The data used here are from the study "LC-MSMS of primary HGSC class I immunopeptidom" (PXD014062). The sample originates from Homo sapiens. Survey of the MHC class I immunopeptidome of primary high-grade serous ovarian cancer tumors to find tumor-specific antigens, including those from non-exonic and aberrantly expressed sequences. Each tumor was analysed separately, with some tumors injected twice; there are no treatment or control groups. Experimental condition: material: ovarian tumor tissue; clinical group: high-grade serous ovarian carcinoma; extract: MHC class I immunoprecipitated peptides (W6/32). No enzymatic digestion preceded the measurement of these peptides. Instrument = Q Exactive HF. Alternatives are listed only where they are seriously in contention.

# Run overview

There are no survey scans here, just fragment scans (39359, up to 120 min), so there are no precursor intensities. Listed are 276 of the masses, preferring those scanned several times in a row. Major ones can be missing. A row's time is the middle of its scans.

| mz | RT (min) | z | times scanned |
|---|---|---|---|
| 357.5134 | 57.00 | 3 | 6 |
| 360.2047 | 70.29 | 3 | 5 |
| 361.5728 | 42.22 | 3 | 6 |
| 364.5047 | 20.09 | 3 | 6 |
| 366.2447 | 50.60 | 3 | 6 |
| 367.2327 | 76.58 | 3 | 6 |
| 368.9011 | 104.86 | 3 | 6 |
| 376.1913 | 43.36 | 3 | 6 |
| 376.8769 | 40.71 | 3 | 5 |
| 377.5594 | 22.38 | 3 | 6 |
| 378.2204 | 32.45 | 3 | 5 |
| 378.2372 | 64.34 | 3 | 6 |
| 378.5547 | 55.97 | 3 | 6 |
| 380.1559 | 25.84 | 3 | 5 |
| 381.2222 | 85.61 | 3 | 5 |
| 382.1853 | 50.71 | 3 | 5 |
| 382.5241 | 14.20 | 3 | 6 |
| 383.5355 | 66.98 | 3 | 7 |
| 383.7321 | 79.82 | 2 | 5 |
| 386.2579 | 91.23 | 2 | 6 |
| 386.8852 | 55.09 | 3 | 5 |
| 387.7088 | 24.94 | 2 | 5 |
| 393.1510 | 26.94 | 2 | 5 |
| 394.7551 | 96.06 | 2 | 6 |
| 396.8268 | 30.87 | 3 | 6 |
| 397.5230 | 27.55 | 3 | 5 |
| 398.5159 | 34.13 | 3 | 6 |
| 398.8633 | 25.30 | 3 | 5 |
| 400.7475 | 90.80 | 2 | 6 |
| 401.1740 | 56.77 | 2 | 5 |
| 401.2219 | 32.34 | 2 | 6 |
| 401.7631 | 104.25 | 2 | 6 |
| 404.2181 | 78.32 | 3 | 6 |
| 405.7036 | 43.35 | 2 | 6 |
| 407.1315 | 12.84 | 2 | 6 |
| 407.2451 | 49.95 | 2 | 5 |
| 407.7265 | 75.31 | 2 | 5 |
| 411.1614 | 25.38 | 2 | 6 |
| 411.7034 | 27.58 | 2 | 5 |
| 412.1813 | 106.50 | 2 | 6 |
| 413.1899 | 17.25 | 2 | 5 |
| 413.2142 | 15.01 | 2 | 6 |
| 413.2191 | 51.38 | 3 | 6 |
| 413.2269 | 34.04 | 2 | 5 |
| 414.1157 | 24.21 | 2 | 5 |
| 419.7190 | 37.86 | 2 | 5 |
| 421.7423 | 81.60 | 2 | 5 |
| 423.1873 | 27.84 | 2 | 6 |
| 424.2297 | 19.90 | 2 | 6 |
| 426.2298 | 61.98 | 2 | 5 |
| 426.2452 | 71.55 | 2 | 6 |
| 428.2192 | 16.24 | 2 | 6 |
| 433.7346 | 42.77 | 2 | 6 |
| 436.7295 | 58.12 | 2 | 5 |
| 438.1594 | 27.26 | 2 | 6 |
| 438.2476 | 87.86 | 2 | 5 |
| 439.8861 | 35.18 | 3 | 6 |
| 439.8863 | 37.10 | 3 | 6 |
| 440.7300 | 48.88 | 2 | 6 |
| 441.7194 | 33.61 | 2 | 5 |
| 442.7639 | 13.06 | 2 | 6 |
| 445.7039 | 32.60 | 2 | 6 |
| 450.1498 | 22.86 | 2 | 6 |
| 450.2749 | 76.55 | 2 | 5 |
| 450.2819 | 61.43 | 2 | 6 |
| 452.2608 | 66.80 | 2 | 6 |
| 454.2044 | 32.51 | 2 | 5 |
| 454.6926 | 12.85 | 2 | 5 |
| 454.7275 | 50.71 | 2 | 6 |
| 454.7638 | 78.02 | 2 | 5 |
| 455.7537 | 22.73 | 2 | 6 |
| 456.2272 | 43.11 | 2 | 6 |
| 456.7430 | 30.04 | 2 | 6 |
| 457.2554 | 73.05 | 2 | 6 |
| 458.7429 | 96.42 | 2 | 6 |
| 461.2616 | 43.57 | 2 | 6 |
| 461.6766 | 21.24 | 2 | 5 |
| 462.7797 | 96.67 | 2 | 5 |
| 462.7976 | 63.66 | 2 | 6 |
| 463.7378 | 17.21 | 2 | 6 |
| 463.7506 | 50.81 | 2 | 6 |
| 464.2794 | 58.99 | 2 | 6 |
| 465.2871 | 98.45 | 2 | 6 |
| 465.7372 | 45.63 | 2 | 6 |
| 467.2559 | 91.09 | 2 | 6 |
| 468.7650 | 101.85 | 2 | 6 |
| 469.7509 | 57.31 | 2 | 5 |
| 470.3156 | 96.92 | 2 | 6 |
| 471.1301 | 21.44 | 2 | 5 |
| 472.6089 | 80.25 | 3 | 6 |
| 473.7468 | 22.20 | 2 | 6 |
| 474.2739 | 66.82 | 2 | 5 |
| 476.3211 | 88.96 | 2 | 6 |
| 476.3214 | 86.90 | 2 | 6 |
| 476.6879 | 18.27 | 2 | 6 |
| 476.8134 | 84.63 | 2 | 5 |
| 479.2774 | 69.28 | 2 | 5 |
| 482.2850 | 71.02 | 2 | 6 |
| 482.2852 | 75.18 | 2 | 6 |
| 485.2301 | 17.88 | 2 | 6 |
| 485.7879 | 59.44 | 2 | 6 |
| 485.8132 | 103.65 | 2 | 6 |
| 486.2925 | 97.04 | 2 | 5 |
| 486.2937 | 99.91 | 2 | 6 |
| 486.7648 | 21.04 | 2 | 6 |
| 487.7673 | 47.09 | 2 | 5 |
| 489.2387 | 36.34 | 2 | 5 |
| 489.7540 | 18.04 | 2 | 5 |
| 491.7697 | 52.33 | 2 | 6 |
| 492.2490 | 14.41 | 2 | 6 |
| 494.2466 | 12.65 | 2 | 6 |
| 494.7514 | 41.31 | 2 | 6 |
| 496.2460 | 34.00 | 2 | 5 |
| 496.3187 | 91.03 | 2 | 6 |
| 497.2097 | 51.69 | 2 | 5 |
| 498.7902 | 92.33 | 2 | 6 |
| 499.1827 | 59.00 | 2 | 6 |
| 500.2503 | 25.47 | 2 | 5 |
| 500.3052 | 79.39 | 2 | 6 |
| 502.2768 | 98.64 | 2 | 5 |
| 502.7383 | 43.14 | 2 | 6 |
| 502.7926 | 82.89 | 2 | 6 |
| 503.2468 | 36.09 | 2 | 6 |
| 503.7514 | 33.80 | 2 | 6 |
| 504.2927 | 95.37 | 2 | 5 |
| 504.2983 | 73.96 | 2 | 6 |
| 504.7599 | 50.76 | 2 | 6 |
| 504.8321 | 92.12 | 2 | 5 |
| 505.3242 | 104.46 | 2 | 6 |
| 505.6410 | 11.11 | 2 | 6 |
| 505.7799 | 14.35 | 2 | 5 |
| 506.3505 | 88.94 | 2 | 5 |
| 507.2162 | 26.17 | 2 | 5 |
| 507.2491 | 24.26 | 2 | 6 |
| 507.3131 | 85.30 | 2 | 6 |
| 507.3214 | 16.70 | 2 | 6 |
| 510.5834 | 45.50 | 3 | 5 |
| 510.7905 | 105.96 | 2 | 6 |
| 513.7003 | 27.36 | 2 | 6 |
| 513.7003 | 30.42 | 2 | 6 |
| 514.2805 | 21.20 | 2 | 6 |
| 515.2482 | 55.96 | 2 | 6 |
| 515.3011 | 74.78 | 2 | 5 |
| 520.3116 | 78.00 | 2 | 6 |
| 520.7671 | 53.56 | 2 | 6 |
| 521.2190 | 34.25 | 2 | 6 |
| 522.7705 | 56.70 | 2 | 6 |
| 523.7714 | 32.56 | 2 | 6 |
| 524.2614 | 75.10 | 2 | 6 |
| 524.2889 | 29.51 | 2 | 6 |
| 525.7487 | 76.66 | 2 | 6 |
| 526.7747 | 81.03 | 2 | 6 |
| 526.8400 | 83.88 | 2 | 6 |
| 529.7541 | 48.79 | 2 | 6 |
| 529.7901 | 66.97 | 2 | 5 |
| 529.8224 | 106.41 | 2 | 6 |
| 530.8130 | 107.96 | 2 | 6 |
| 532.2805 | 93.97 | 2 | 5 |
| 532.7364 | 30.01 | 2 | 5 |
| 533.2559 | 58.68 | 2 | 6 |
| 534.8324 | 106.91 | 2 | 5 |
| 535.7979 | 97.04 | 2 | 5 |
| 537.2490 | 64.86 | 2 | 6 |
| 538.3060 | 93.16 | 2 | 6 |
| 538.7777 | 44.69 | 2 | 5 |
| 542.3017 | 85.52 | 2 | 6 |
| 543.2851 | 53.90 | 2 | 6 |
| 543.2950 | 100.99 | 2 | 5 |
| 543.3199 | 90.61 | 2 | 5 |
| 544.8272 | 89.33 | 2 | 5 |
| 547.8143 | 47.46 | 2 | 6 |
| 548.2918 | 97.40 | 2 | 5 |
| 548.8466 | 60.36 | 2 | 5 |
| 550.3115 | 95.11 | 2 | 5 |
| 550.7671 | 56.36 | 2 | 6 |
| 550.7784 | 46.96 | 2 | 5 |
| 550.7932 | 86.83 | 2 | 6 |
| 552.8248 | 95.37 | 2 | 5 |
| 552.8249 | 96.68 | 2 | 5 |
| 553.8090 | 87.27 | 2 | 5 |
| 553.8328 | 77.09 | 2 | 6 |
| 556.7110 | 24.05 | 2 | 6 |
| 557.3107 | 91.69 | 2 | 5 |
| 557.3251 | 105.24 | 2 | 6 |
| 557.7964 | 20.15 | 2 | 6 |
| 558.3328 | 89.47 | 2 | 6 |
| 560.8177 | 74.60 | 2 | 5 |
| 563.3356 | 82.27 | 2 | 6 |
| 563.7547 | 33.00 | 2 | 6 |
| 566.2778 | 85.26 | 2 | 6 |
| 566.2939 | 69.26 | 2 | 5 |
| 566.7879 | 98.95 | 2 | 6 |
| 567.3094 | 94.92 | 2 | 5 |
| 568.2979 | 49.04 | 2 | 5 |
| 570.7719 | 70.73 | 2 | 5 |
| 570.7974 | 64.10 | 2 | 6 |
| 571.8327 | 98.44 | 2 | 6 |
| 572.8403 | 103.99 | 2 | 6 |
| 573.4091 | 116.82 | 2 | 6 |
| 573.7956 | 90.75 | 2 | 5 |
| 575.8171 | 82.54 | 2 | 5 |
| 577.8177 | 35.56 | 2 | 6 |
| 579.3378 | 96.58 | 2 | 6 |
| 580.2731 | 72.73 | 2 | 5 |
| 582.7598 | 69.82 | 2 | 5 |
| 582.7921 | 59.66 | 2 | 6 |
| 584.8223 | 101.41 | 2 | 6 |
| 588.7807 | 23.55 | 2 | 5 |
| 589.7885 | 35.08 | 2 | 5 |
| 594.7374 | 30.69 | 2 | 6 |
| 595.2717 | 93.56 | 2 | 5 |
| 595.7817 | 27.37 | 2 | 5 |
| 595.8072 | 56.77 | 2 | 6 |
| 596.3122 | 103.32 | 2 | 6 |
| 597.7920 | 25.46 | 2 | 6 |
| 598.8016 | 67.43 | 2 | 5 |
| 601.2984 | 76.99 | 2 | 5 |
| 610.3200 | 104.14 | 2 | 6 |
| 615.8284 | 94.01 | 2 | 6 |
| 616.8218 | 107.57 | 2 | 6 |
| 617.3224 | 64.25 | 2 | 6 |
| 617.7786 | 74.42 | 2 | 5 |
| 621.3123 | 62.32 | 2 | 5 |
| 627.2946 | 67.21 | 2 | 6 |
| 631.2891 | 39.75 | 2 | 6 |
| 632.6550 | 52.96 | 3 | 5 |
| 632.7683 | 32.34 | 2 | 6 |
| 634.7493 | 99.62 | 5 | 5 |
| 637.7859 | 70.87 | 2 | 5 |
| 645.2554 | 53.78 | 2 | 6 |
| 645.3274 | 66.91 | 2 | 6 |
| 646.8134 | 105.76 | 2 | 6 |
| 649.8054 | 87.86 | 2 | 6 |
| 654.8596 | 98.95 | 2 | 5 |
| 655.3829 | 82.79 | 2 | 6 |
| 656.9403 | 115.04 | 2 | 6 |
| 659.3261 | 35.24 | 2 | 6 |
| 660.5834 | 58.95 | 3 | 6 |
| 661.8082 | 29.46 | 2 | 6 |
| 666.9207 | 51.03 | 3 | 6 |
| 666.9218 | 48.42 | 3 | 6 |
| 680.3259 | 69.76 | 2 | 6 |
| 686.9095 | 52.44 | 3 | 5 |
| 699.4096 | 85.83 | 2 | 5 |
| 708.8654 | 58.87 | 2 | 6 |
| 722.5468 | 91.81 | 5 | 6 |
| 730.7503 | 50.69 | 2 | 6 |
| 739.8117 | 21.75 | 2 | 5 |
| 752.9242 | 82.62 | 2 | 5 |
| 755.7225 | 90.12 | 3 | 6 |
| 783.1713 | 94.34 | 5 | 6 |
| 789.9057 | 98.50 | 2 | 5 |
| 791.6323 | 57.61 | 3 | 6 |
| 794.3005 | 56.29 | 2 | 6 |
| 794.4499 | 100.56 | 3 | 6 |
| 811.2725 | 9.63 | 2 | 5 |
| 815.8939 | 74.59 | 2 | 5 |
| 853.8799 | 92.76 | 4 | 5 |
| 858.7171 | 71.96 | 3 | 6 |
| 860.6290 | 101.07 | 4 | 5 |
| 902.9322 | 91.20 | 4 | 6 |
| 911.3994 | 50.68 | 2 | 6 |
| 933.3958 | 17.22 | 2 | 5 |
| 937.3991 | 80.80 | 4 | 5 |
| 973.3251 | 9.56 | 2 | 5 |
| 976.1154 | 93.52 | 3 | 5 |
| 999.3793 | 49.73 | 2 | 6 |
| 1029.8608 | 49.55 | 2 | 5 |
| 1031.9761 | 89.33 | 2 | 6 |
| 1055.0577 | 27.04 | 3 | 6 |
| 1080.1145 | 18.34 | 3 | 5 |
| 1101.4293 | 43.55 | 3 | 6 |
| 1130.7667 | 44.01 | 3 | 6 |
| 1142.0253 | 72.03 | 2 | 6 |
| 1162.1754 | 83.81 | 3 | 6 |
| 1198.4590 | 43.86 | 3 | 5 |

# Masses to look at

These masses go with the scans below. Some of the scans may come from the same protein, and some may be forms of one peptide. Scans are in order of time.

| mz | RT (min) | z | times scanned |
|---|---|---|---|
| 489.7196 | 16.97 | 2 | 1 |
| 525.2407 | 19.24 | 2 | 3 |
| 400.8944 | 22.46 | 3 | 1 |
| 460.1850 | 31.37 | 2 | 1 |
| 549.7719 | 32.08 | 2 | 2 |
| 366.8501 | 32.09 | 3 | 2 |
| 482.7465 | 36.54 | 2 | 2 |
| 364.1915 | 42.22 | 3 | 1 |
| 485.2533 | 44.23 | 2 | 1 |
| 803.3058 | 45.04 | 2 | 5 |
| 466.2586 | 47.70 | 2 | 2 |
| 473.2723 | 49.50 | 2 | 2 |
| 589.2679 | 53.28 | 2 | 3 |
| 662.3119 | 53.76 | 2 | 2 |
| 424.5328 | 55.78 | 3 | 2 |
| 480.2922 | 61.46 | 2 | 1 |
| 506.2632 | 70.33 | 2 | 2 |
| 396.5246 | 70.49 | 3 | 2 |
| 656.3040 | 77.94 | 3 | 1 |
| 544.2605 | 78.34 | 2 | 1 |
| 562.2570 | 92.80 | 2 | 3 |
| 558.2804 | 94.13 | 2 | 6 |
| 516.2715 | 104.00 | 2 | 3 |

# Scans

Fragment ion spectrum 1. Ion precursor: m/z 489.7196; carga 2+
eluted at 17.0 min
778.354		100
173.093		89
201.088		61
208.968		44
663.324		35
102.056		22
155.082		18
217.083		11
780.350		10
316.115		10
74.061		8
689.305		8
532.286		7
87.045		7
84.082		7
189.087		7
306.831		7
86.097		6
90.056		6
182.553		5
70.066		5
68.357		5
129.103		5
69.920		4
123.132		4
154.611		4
Interpreted peaks: 90.056 (y(1)) | 532.286 (y(5)) | 663.324 (y(6)) | 778.354 (y(7)) | 201.088 (b(2)) | 316.115 (b(3)) | 173.093 (a(2)) | 74.061 (Imm-T) | 102.056 (Imm-E)
Peptide matches:
1. AEDMNRATA (0.99)

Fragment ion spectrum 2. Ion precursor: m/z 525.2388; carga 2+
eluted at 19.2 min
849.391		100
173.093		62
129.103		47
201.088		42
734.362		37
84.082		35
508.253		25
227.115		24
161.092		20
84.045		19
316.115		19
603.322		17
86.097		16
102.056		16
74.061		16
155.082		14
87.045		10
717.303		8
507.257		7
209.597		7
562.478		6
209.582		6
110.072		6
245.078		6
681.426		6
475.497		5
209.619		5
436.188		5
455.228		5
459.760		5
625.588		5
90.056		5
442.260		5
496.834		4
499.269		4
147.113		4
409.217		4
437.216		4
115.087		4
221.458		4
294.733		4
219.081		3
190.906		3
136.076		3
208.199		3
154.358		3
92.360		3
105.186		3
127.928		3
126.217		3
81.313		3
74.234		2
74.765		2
Compared with scan 1, this peptide measures about 71.04 Da heavier. Shared peaks include that scan's b(2), b(3) and y(1). Shifted by that mass: scan 1's y(5) to 603.322 (y(6) here), y(6) to 734.362 (y(7) here), y(7) to 849.391 (y(8) here).
Interpreted peaks: 90.056 (y(1)) | 161.092 (y(2)) | 603.322 (y(6)) | 734.362 (y(7)) | 849.391 (y(8)) | 201.088 (b(2)) | 316.115 (b(3)) | 717.303 (b(6)) | 436.188 (b(8)-H2O 2+) | 173.093 (a(2)) | 245.078 (int. ED) | 74.061 (Imm-T) | 84.045 (Imm-E-H2O) | 102.056 (Imm-E)
Peptide matches:
1. AEDMNRATAA (0.99)

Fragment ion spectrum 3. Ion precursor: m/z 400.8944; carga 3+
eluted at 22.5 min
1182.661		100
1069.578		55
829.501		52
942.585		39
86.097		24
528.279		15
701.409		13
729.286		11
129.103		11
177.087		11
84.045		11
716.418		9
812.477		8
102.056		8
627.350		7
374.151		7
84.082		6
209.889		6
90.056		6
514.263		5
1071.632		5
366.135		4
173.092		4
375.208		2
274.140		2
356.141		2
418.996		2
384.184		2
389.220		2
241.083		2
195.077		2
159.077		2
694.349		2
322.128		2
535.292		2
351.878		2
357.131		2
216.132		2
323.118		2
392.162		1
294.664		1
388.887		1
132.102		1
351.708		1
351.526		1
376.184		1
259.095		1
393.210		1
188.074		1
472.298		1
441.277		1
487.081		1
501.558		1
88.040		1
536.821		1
Interpreted peaks: 132.102 (y(1)) | 701.409 (y(5)) | 829.501 (y(6)) | 942.585 (y(7)) | 1071.632 (y(8)) | 259.095 (b(2)) | 393.210 (b(6) 2+) | 1069.578 (b(8)) | 535.292 (b(8) 2+) | 528.279 (y(4)-NH3) | 812.477 (y(6)-NH3) | 241.083 (b(2)-H2O) | 102.056 (a(1)) | 84.045 (Imm-E-H2O) | 84.082 (Imm-K-NH3) | 86.097 (Imm-L/I)
Peptide matches:
1. EEIKREQRL (0.98)

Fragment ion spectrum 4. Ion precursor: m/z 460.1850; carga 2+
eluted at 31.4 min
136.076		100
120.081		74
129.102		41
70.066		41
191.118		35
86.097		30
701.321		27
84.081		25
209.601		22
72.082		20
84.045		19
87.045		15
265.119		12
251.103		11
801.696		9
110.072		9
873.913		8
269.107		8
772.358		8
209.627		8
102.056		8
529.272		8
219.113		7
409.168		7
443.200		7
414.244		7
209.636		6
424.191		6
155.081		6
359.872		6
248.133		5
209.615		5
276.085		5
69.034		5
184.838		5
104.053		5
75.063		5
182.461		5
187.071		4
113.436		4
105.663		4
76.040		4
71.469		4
Interpreted peaks: no ion series assigned
Peptide matches: no reliable match

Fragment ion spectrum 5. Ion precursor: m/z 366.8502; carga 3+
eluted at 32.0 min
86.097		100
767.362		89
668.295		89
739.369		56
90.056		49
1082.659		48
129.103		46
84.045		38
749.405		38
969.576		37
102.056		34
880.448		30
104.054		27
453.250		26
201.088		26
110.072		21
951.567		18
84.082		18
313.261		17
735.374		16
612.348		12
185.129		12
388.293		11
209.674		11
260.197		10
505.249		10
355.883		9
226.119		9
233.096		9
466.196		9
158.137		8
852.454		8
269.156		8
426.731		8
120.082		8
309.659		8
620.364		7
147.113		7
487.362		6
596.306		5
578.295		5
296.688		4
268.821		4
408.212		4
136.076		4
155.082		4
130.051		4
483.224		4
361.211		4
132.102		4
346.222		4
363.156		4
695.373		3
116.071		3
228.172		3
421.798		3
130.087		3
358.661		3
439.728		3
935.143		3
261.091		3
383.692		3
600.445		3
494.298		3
Interpreted peaks: 90.056 (y(1)) | 261.091 (b(2)) | 668.295 (b(5)) | 767.362 (b(6)) | 880.448 (b(7)) | 505.249 (b(8) 2+) | 201.088 (y(2)-H2O) | 233.096 (a(2)) | 739.369 (a(6)) | 852.454 (a(7)) | 408.212 (int. HNR) | 84.045 (Imm-E-H2O) | 86.097 (Imm-L/I) | 102.056 (Imm-E) | 104.054 (Imm-M) | 110.072 (Imm-H)
Peptide matches:
1. MEHNRVLEA (0.98)
Likely co-fragmented peptide: EENKLVKKI (3+), giving 132.102 (y(1)) | 260.197 (y(2)) | 388.293 (y(3)) | 487.362 (y(4)) | 600.445 (y(5)) | 969.576 (b(8))

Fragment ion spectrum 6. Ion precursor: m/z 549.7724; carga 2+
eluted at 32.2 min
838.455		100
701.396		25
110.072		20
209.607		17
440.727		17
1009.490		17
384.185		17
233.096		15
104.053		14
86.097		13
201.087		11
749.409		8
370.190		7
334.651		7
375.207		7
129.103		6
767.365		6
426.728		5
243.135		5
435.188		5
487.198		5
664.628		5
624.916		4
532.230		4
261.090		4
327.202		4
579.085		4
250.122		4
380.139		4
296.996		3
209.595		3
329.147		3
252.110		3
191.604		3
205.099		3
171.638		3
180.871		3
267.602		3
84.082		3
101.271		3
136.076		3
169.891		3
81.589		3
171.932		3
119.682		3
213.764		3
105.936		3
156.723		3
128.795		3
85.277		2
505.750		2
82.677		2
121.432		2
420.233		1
Interpreted peaks: 701.396 (y(6)) | 838.455 (y(7)) | 261.090 (b(2)) | 334.651 (b(5) 2+) | 767.365 (b(6)) | 384.185 (b(6) 2+) | 440.727 (b(7) 2+) | 1009.490 (b(8)) | 201.087 (y(2)-H2O) | 380.139 (b(3)-H2O) | 233.096 (a(2)) | 243.135 (int. LE) | 252.110 (int. HN) | 86.097 (Imm-L/I) | 104.053 (Imm-M) | 110.072 (Imm-H)
Peptide matches:
1. MEHNRVLEA (0.99)

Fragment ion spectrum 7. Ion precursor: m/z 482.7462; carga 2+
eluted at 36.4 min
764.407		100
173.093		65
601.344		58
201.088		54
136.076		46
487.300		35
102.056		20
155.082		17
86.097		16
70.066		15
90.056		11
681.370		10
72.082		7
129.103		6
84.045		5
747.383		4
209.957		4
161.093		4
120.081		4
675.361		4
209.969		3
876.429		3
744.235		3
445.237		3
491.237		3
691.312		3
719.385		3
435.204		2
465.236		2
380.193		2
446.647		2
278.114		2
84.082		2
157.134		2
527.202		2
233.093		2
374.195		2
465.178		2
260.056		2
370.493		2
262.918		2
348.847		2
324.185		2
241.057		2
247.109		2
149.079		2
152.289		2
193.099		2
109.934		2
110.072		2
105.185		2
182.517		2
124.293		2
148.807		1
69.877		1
Interpreted peaks: 90.056 (y(1)) | 161.093 (y(2)) | 487.300 (y(5)) | 601.344 (y(6)) | 764.407 (y(7)) | 201.088 (b(2)) | 691.312 (b(6)) | 747.383 (y(7)-NH3) | 374.195 (y(7)-NH3 2+) | 876.429 (y(8)-NH3) | 173.093 (a(2)) | 278.114 (int. YN) | 491.237 (int. YNGR) | 84.045 (Imm-E-H2O) | 86.097 (Imm-L/I) | 102.056 (Imm-E) | 136.076 (Imm-Y)
Peptide matches:
1. AEYNGRLAA (0.99)

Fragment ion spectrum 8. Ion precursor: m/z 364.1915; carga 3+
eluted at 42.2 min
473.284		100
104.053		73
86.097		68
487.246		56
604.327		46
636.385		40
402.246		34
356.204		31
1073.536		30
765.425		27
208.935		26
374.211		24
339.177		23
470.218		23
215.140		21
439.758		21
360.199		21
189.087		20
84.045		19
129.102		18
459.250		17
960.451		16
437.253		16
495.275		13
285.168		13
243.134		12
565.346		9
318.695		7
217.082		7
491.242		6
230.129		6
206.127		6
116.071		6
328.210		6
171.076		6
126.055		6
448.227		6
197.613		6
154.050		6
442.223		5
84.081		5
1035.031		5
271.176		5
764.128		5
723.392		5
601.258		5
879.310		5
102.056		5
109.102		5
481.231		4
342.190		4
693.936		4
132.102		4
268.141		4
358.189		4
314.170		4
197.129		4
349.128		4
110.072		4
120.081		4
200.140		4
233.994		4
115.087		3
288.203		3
Interpreted peaks: 132.102 (y(1)) | 288.203 (y(2)) | 402.246 (y(3)) | 473.284 (y(4)) | 604.327 (y(5)) | 285.168 (b(2)) | 356.204 (b(3)) | 487.246 (b(4)) | 271.176 (y(2)-NH3) | 268.141 (b(2)-NH3) | 339.177 (b(3)-NH3) | 470.218 (b(4)-NH3) | 601.258 (b(5)-NH3) | 328.210 (a(3)) | 459.250 (a(4)) | 358.189 (prec-H2O 3+) | 342.190 (int. ANR) | 84.045 (Imm-Q-NH3) | 86.097 (Imm-L/I) | 104.053 (Imm-M)
Peptide matches:
1. QRAMMANRL (0.99)

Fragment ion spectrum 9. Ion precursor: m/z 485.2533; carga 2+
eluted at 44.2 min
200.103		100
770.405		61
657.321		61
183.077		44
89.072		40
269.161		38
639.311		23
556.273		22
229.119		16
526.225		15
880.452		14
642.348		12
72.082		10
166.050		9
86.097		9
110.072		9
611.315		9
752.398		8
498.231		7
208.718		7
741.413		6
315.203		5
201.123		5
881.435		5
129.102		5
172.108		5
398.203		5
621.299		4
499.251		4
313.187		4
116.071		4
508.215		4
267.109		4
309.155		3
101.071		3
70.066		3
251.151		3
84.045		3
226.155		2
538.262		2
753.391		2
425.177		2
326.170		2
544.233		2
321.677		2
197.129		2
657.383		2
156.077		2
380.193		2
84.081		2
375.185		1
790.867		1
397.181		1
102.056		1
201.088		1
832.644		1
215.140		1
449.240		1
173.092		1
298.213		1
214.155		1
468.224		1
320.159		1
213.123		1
Interpreted peaks: 269.161 (y(2)) | 398.203 (y(3)) | 499.251 (y(4)) | 556.273 (y(5)) | 657.321 (y(6)) | 770.405 (y(7)) | 200.103 (b(2)) | 313.187 (b(3)) | 251.151 (y(2)-H2O) | 380.193 (y(3)-H2O) | 538.262 (y(5)-H2O) | 639.311 (y(6)-H2O) | 320.159 (y(6)-H2O 2+) | 752.398 (y(7)-H2O) | 880.452 (y(8)-H2O) | 881.435 (y(8)-NH3) | 183.077 (b(2)-NH3) | 172.108 (a(2)) | 197.129 (int. IT-H2O) | 215.140 (int. IT) | 267.109 (int. EH) | 425.177 (int. GTEH) | 84.045 (Imm-E-H2O) | 86.097 (Imm-L/I) | 101.071 (Imm-Q) | 102.056 (Imm-E) | 110.072 (Imm-H)
Peptide matches:
1. AQITGTEHL (0.99)

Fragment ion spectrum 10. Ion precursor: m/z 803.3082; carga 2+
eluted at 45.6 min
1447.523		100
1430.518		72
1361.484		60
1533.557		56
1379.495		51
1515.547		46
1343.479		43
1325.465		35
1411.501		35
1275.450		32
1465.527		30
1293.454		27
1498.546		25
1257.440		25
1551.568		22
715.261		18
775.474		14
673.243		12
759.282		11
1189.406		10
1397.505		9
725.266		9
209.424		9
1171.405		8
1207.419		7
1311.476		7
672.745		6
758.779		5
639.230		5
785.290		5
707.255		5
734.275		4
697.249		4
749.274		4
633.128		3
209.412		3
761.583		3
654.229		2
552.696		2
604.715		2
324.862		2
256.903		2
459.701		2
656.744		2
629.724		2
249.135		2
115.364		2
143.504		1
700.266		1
Interpreted peaks: no ion series assigned
Peptide matches: no reliable match

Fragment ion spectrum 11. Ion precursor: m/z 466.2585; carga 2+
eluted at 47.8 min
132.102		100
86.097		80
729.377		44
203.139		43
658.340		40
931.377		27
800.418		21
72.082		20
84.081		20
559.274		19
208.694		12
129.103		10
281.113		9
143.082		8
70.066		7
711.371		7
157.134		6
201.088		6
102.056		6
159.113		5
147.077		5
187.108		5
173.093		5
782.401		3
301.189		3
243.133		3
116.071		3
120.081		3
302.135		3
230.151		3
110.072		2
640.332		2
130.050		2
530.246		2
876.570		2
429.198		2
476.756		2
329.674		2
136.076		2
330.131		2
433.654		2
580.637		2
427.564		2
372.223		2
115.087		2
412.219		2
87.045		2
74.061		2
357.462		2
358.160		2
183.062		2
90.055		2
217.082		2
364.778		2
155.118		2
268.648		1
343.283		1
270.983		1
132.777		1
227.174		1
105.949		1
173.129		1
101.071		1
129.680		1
Interpreted peaks: 132.102 (y(1)) | 203.139 (y(2)) | 230.151 (b(2)) | 301.189 (b(3)) | 559.274 (b(5)) | 658.340 (b(6)) | 329.674 (b(6) 2+) | 729.377 (b(7)) | 800.418 (b(8)) | 412.219 (b(4)-H2O) | 640.332 (b(6)-H2O) | 711.371 (b(7)-H2O) | 782.401 (b(8)-H2O) | 115.087 (int. AA-CO) | 143.082 (int. AA) | 173.093 (int. TA) | 201.088 (int. AE) | 302.135 (int. TAE) | 330.131 (int. AEE) | 358.160 (int. EEV) | 429.198 (int. AEEV) | 72.082 (Imm-V) | 74.061 (Imm-T) | 84.081 (Imm-K-NH3) | 86.097 (Imm-L/I) | 102.056 (Imm-E)
Peptide matches:
1. KTAEEVAAL (0.99)

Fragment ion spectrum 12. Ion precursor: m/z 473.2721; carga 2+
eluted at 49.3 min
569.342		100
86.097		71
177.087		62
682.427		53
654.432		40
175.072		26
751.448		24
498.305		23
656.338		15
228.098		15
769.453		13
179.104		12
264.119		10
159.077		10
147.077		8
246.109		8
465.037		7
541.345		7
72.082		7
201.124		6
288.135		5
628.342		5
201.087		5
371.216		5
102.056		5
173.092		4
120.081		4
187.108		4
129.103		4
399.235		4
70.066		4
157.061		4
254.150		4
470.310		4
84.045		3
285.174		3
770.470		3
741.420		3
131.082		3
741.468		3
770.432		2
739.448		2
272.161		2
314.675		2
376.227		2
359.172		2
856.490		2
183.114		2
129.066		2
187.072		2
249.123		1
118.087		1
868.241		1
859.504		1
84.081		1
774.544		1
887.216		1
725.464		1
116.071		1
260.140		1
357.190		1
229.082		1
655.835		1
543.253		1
Interpreted peaks: 177.087 (y(2)) | 264.119 (y(3)) | 399.235 (b(3)) | 498.305 (b(4)) | 569.342 (b(5)) | 285.174 (b(5) 2+) | 682.427 (b(6)) | 769.453 (b(7)) | 856.490 (b(8)) | 159.077 (y(2)-H2O) | 246.109 (y(3)-H2O) | 751.448 (b(7)-H2O) | 376.227 (b(7)-H2O 2+) | 470.310 (a(4)) | 541.345 (a(5)) | 654.432 (a(6)) | 741.468 (a(7)) | 147.077 (int. SS-CO) | 157.061 (int. SS-H2O) | 175.072 (int. SS) | 183.114 (int. IS-H2O) | 201.124 (int. IS) | 254.150 (int. AIS-H2O) | 272.161 (int. AIS) | 72.082 (Imm-V) | 84.045 (Imm-E-H2O) | 86.097 (Imm-L/I) | 102.056 (Imm-E)
Peptide matches:
1. REIVAISSA (0.99)

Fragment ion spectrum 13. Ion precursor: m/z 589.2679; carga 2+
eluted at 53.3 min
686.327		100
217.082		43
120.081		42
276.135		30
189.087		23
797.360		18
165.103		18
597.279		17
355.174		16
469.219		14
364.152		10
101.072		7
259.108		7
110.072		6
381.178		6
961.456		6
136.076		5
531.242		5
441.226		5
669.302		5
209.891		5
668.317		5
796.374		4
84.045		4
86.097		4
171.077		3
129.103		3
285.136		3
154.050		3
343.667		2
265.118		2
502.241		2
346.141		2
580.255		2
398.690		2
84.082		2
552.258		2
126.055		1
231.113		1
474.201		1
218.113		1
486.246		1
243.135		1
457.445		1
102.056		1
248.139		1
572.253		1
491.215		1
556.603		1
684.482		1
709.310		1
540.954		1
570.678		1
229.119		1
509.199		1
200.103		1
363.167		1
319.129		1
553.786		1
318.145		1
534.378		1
Interpreted peaks: 218.113 (y(2)) | 355.174 (y(3)) | 502.241 (y(4)) | 686.327 (y(6)) | 343.667 (y(6) 2+) | 961.456 (y(8)) | 217.082 (b(2)) | 364.152 (b(3)) | 200.103 (y(2)-H2O) | 572.253 (y(5)-NH3) | 668.317 (y(6)-H2O) | 669.302 (y(6)-NH3) | 796.374 (y(7)-H2O) | 797.360 (y(7)-NH3) | 398.690 (y(7)-H2O 2+) | 346.141 (b(3)-H2O) | 474.201 (b(4)-H2O) | 189.087 (a(2)) | 248.139 (int. FQ-CO) | 276.135 (int. FQ) | 285.136 (int. FH) | 469.219 (int. PSFH) | 597.279 (int. PSFHQ) | 84.045 (Imm-E-H2O) | 101.072 (Imm-Q) | 102.056 (Imm-E) | 110.072 (Imm-H) | 120.081 (Imm-F)
Peptide matches:
1. SEFQPSFHQA (0.99)

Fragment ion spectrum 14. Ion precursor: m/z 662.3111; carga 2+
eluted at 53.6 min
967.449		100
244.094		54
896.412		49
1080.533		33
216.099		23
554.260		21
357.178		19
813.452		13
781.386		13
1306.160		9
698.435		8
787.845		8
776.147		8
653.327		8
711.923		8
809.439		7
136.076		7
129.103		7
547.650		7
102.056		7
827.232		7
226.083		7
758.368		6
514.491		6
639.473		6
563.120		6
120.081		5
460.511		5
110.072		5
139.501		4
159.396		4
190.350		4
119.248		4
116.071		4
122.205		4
Interpreted peaks: 554.260 (y(4)) | 653.327 (y(5)) | 781.386 (y(6)) | 896.412 (y(7)) | 967.449 (y(8)) | 1080.533 (y(9)) | 244.094 (b(2)) | 357.178 (b(3)) | 226.083 (b(2)-H2O) | 216.099 (a(2)) | 102.056 (Imm-E) | 136.076 (Imm-Y)
Peptide matches:
1. NEIADQVSREY (0.99)

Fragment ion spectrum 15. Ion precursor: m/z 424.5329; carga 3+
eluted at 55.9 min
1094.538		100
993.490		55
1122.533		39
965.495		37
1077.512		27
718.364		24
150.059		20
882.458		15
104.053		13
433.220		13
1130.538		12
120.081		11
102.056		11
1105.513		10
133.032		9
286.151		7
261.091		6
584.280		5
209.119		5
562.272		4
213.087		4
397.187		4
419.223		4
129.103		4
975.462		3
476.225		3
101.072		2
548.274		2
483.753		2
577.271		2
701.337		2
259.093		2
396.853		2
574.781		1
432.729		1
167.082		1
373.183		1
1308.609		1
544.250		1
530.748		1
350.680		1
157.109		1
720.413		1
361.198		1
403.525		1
Interpreted peaks: 150.059 (y(1)) | 286.151 (b(2)) | 433.220 (b(3)) | 718.364 (b(5)) | 993.490 (b(7)) | 1122.533 (b(8)) | 261.091 (y(2)-H2O) | 544.250 (b(4)-H2O) | 701.337 (b(5)-NH3) | 350.680 (b(5)-H2O 2+) | 1105.513 (b(8)-NH3) | 965.495 (a(7)) | 1094.538 (a(8)) | 101.072 (Imm-Q) | 102.056 (Imm-E) | 104.053 (Imm-M) | 120.081 (Imm-F)
Peptide matches:
1. REFERFQEM (0.99)

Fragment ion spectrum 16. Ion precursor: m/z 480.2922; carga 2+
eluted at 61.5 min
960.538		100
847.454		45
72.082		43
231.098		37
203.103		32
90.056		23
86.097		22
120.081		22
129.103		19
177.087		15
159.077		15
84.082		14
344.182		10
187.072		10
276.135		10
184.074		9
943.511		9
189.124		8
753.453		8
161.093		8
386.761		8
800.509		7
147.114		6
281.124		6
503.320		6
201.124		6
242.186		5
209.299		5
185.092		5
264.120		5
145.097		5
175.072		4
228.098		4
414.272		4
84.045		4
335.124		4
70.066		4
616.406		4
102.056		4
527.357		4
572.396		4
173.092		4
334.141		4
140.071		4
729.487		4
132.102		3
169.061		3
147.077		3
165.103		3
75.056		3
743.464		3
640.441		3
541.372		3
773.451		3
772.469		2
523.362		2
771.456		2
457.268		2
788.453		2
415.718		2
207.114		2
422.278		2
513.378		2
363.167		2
Interpreted peaks: 90.056 (y(1)) | 189.124 (y(2)) | 503.320 (y(5)) | 616.406 (y(6)) | 729.487 (y(7)) | 231.098 (b(2)) | 344.182 (b(3)) | 457.268 (b(4)) | 771.456 (b(7)) | 753.453 (b(7)-H2O) | 203.103 (a(2)) | 743.464 (a(7)) | 414.272 (int. KSVV) | 72.082 (Imm-V) | 84.045 (Imm-E-H2O) | 84.082 (Imm-K-NH3) | 86.097 (Imm-L/I) | 102.056 (Imm-E)
Peptide matches:
1. TEILKSVVA (0.99)

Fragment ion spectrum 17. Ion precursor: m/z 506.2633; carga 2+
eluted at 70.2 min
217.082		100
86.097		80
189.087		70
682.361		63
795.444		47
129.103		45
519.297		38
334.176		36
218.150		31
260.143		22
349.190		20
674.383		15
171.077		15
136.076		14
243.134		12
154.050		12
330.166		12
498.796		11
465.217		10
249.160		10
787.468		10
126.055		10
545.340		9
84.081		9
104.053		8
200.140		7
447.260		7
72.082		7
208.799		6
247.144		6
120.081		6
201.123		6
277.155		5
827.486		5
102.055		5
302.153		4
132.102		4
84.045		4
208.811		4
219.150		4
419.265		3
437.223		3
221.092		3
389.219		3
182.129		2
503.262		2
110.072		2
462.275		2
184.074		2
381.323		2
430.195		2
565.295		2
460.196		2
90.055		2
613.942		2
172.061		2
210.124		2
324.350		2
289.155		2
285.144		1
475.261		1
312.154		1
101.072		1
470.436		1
Interpreted peaks: 90.055 (y(1)) | 218.150 (y(2)) | 349.190 (y(3)) | 462.275 (y(4)) | 519.297 (y(5)) | 682.361 (y(6)) | 795.444 (y(7)) | 217.082 (b(2)) | 330.166 (b(3)) | 200.140 (y(2)-H2O) | 201.123 (y(2)-NH3) | 312.154 (b(3)-H2O) | 189.087 (a(2)) | 221.092 (int. YG) | 243.134 (int. EI) | 249.160 (int. IY-CO) | 260.143 (int. MK) | 277.155 (int. IY) | 302.153 (int. GLM) | 334.176 (int. IYG) | 447.260 (int. IYGL) | 465.217 (int. YGLM) | 84.045 (Imm-E-H2O) | 84.081 (Imm-K-NH3) | 86.097 (Imm-L/I) | 102.055 (Imm-E) | 104.053 (Imm-M) | 136.076 (Imm-Y)
Peptide matches:
1. SEIYGLMKA (0.99)

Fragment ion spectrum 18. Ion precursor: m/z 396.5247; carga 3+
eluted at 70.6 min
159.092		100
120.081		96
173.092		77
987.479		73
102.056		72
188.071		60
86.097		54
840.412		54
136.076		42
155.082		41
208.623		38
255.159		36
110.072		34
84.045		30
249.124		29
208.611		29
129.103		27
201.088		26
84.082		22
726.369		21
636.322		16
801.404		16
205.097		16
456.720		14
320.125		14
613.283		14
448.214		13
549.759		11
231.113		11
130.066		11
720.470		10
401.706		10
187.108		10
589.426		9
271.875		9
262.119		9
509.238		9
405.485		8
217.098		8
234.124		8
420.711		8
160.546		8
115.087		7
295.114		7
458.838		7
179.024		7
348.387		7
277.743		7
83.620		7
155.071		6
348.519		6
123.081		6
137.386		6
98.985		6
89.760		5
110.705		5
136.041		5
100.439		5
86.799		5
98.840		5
Interpreted peaks: 205.097 (y(1)) | 320.125 (y(2)) | 613.283 (y(4)) | 726.369 (y(5)) | 840.412 (y(6)) | 420.711 (y(6) 2+) | 987.479 (y(7)) | 201.088 (b(2)) | 549.759 (y(8)-H2O 2+) | 173.092 (a(2)) | 234.124 (int. FN-CO) | 262.119 (int. FN) | 84.045 (Imm-E-H2O) | 86.097 (Imm-L/I) | 102.056 (Imm-E) | 110.072 (Imm-H) | 120.081 (Imm-F) | 159.092 (Imm-W)
Peptide matches:
1. AEFNLRHDW (0.99)

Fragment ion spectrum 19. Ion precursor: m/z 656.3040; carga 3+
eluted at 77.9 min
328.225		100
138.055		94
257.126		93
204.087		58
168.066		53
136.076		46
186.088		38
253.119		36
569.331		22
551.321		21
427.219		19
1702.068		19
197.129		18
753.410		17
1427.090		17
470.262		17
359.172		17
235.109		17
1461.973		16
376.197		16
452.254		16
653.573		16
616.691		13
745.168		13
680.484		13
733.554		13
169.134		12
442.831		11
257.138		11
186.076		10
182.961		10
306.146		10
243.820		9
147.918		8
Interpreted peaks: no ion series assigned
Peptide matches: unassigned

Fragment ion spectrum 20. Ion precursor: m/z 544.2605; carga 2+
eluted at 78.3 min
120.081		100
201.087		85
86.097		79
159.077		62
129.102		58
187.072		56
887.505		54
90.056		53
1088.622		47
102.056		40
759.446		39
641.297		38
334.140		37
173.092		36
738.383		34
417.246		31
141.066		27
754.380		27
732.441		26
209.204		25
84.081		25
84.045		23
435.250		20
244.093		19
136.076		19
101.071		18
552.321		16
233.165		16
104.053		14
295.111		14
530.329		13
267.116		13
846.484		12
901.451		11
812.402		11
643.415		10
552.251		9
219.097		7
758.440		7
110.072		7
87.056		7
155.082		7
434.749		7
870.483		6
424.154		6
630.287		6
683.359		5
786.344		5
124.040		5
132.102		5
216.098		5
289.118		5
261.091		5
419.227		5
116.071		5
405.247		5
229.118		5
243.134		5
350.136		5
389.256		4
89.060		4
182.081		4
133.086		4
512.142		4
Interpreted peaks: 90.056 (y(1)) | 219.097 (y(2)) | 350.136 (y(3)) | 641.297 (y(5)) | 754.380 (y(6)) | 901.451 (y(7)) | 187.072 (b(2)) | 334.140 (b(3)) | 738.383 (b(6)) | 201.087 (y(2)-H2O) | 159.077 (a(2)) | 261.091 (int. ME) | 267.116 (int. YM-CO) | 295.111 (int. YM) | 389.256 (int. FLK) | 405.247 (int. LKY) | 424.154 (int. YME) | 552.251 (int. KYME) | 552.321 (int. FLKY) | 84.045 (Imm-E-H2O) | 84.081 (Imm-K-NH3) | 86.097 (Imm-L/I) | 102.056 (Imm-E) | 104.053 (Imm-M) | 120.081 (Imm-F) | 136.076 (Imm-Y)
Peptide matches:
1. GEFLKYMEA (0.99)
Likely co-fragmented peptide: AEQDLIREL (2+), giving 132.102 (y(1)) | 417.246 (y(3)) | 530.329 (y(4)) | 643.415 (y(5)) | 758.440 (y(6))

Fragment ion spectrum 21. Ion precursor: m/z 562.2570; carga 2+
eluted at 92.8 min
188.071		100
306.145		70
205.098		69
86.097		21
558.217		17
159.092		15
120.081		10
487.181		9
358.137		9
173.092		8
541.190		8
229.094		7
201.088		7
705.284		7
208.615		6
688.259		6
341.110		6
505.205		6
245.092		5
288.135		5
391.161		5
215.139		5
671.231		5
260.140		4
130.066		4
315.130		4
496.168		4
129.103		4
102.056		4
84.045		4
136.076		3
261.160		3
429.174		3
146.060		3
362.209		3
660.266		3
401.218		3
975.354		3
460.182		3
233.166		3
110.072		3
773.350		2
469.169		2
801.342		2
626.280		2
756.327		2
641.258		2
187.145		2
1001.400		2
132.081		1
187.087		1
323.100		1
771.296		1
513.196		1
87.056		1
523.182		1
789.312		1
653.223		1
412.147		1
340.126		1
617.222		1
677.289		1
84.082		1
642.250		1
Interpreted peaks: 205.098 (y(1)) | 306.145 (y(2)) | 201.088 (b(2)) | 315.130 (b(3)) | 429.174 (b(4)) | 558.217 (b(5)) | 705.284 (b(6)) | 187.087 (y(1)-H2O) | 288.135 (y(2)-H2O) | 401.218 (y(3)-H2O) | 412.147 (b(4)-NH3) | 541.190 (b(5)-NH3) | 688.259 (b(6)-NH3) | 801.342 (b(7)-NH3) | 173.092 (a(2)) | 677.289 (a(6)) | 187.145 (int. IT-CO) | 215.139 (int. IT) | 229.094 (int. NN) | 233.166 (int. FI-CO) | 261.160 (int. FI) | 340.126 (int. ENN-H2O) | 358.137 (int. ENN) | 362.209 (int. FIT) | 391.161 (int. NEF) | 487.181 (int. ENNE) | 505.205 (int. NNEF) | 84.045 (Imm-E-H2O) | 86.097 (Imm-L/I) | 87.056 (Imm-N) | 102.056 (Imm-E) | 120.081 (Imm-F) | 159.092 (Imm-W)
Peptide matches:
1. AENNEFITW (0.99)

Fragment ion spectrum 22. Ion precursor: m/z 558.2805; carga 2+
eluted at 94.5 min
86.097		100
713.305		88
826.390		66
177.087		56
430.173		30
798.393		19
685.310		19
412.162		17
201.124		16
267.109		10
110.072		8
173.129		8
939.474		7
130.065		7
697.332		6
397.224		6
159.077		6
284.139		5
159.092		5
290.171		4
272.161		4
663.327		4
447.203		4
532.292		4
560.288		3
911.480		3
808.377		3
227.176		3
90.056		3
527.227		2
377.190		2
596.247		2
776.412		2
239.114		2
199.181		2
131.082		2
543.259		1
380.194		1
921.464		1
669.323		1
Interpreted peaks: 90.056 (y(1)) | 177.087 (y(2)) | 290.171 (y(3)) | 267.109 (b(2)) | 430.173 (b(3)) | 527.227 (b(4)) | 713.305 (b(5)) | 826.390 (b(6)) | 939.474 (b(7)) | 159.077 (y(2)-H2O) | 272.161 (y(3)-H2O) | 412.162 (b(3)-H2O) | 808.377 (b(6)-H2O) | 921.464 (b(7)-H2O) | 239.114 (a(2)) | 685.310 (a(5)) | 798.393 (a(6)) | 911.480 (a(7)) | 173.129 (int. LS-CO) | 199.181 (int. IL-CO) | 201.124 (int. LS) | 227.176 (int. IL) | 284.139 (int. PW) | 397.224 (int. PWI) | 447.203 (int. YPW) | 560.288 (int. YPWI) | 86.097 (Imm-L/I) | 110.072 (Imm-H) | 159.092 (Imm-W)
Peptide matches:
1. HEYPWILSA (0.99)

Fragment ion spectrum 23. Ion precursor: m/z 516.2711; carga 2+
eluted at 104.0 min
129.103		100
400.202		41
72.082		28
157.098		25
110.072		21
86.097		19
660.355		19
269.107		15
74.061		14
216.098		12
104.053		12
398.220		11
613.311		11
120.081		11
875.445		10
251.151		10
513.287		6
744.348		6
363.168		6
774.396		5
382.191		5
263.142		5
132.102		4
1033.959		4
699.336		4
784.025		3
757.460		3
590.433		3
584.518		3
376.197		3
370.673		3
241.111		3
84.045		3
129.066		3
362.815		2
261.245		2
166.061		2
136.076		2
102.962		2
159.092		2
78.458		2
Interpreted peaks: 132.102 (y(1)) | 263.142 (y(2)) | 400.202 (y(3)) | 513.287 (y(4)) | 660.355 (y(5)) | 774.396 (y(6)) | 875.445 (y(7)) | 157.098 (b(2)) | 382.191 (y(3)-H2O) | 376.197 (b(7)-H2O 2+) | 129.103 (a(2)) | 216.098 (int. TN) | 241.111 (int. HM-CO) | 251.151 (int. IH) | 269.107 (int. HM) | 363.168 (int. TNF) | 398.220 (int. FIH) | 72.082 (Imm-V) | 74.061 (Imm-T) | 86.097 (Imm-L/I) | 104.053 (Imm-M) | 110.072 (Imm-H) | 120.081 (Imm-F)
Peptide matches:
1. GVTNFIHML (0.99)

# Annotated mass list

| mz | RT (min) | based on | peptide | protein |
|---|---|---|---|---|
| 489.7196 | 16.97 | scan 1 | AEDMNRATA | LAMA4 |
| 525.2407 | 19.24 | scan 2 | AEDMNRATAA | LAMA4 |
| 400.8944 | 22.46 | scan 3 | EEIKREQRL | UBXN6 |
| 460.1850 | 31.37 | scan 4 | unassigned | - |
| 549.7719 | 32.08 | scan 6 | MEHNRVLEA | FASN |
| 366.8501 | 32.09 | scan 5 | MEHNRVLEA | FASN |
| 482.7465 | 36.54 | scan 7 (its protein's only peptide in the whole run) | AEYNGRLAA | RPRD1B (rests on one peptide) |
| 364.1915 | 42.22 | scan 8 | QRAMMANRL | FASN |
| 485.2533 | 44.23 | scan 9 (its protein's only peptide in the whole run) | AQITGTEHL | PDLIM5 (rests on one peptide) |
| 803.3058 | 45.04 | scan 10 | unassigned | - |
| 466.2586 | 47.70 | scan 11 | KTAEEVAAL | PRPF8 |
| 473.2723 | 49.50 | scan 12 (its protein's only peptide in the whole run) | REIVAISSA | COMMD8 (rests on one peptide) |
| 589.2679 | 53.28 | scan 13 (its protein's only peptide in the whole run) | SEFQPSFHQA | CRTC3 (rests on one peptide) |
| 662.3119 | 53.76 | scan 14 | NEIADQVSREY | IFT172 |
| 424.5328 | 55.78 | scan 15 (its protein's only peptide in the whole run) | REFERFQEM | PIK3CA (rests on one peptide) |
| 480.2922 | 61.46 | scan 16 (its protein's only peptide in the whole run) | TEILKSVVA | PHB1 (rests on one peptide) |
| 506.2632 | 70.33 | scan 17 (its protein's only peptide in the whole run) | SEIYGLMKA | GK3 (rests on one peptide) |
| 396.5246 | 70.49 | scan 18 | AEFNLRHDW | FOXRED2 |
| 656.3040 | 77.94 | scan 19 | unassigned | - |
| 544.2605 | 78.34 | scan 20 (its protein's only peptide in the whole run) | GEFLKYMEA | KPNB1 (rests on one peptide) |
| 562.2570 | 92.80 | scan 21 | AENNEFITW | IQGAP1 |
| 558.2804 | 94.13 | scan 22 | HEYPWILSA | COPA |
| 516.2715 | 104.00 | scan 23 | GVTNFIHML | FOXRED2 |

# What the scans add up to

- Scans 1 and 2: 2 peptides of Laminin subunit alpha-4 (LAMA4, Q16363). These scans cover residues 502-511 of its 1823 residues.
- Scans 5, 6 and 8: 2 peptides of Fatty acid synthase (FASN, P49327). These scans cover residues 136-144 and 2378-2386 of its 2511 residues.
- Scans 18 and 23: 2 peptides of FAD-dependent oxidoreductase domain-containing protein 2 (FOXRED2, Q8IWF2). These scans cover residues 91-99 and 234-242 of its 684 residues.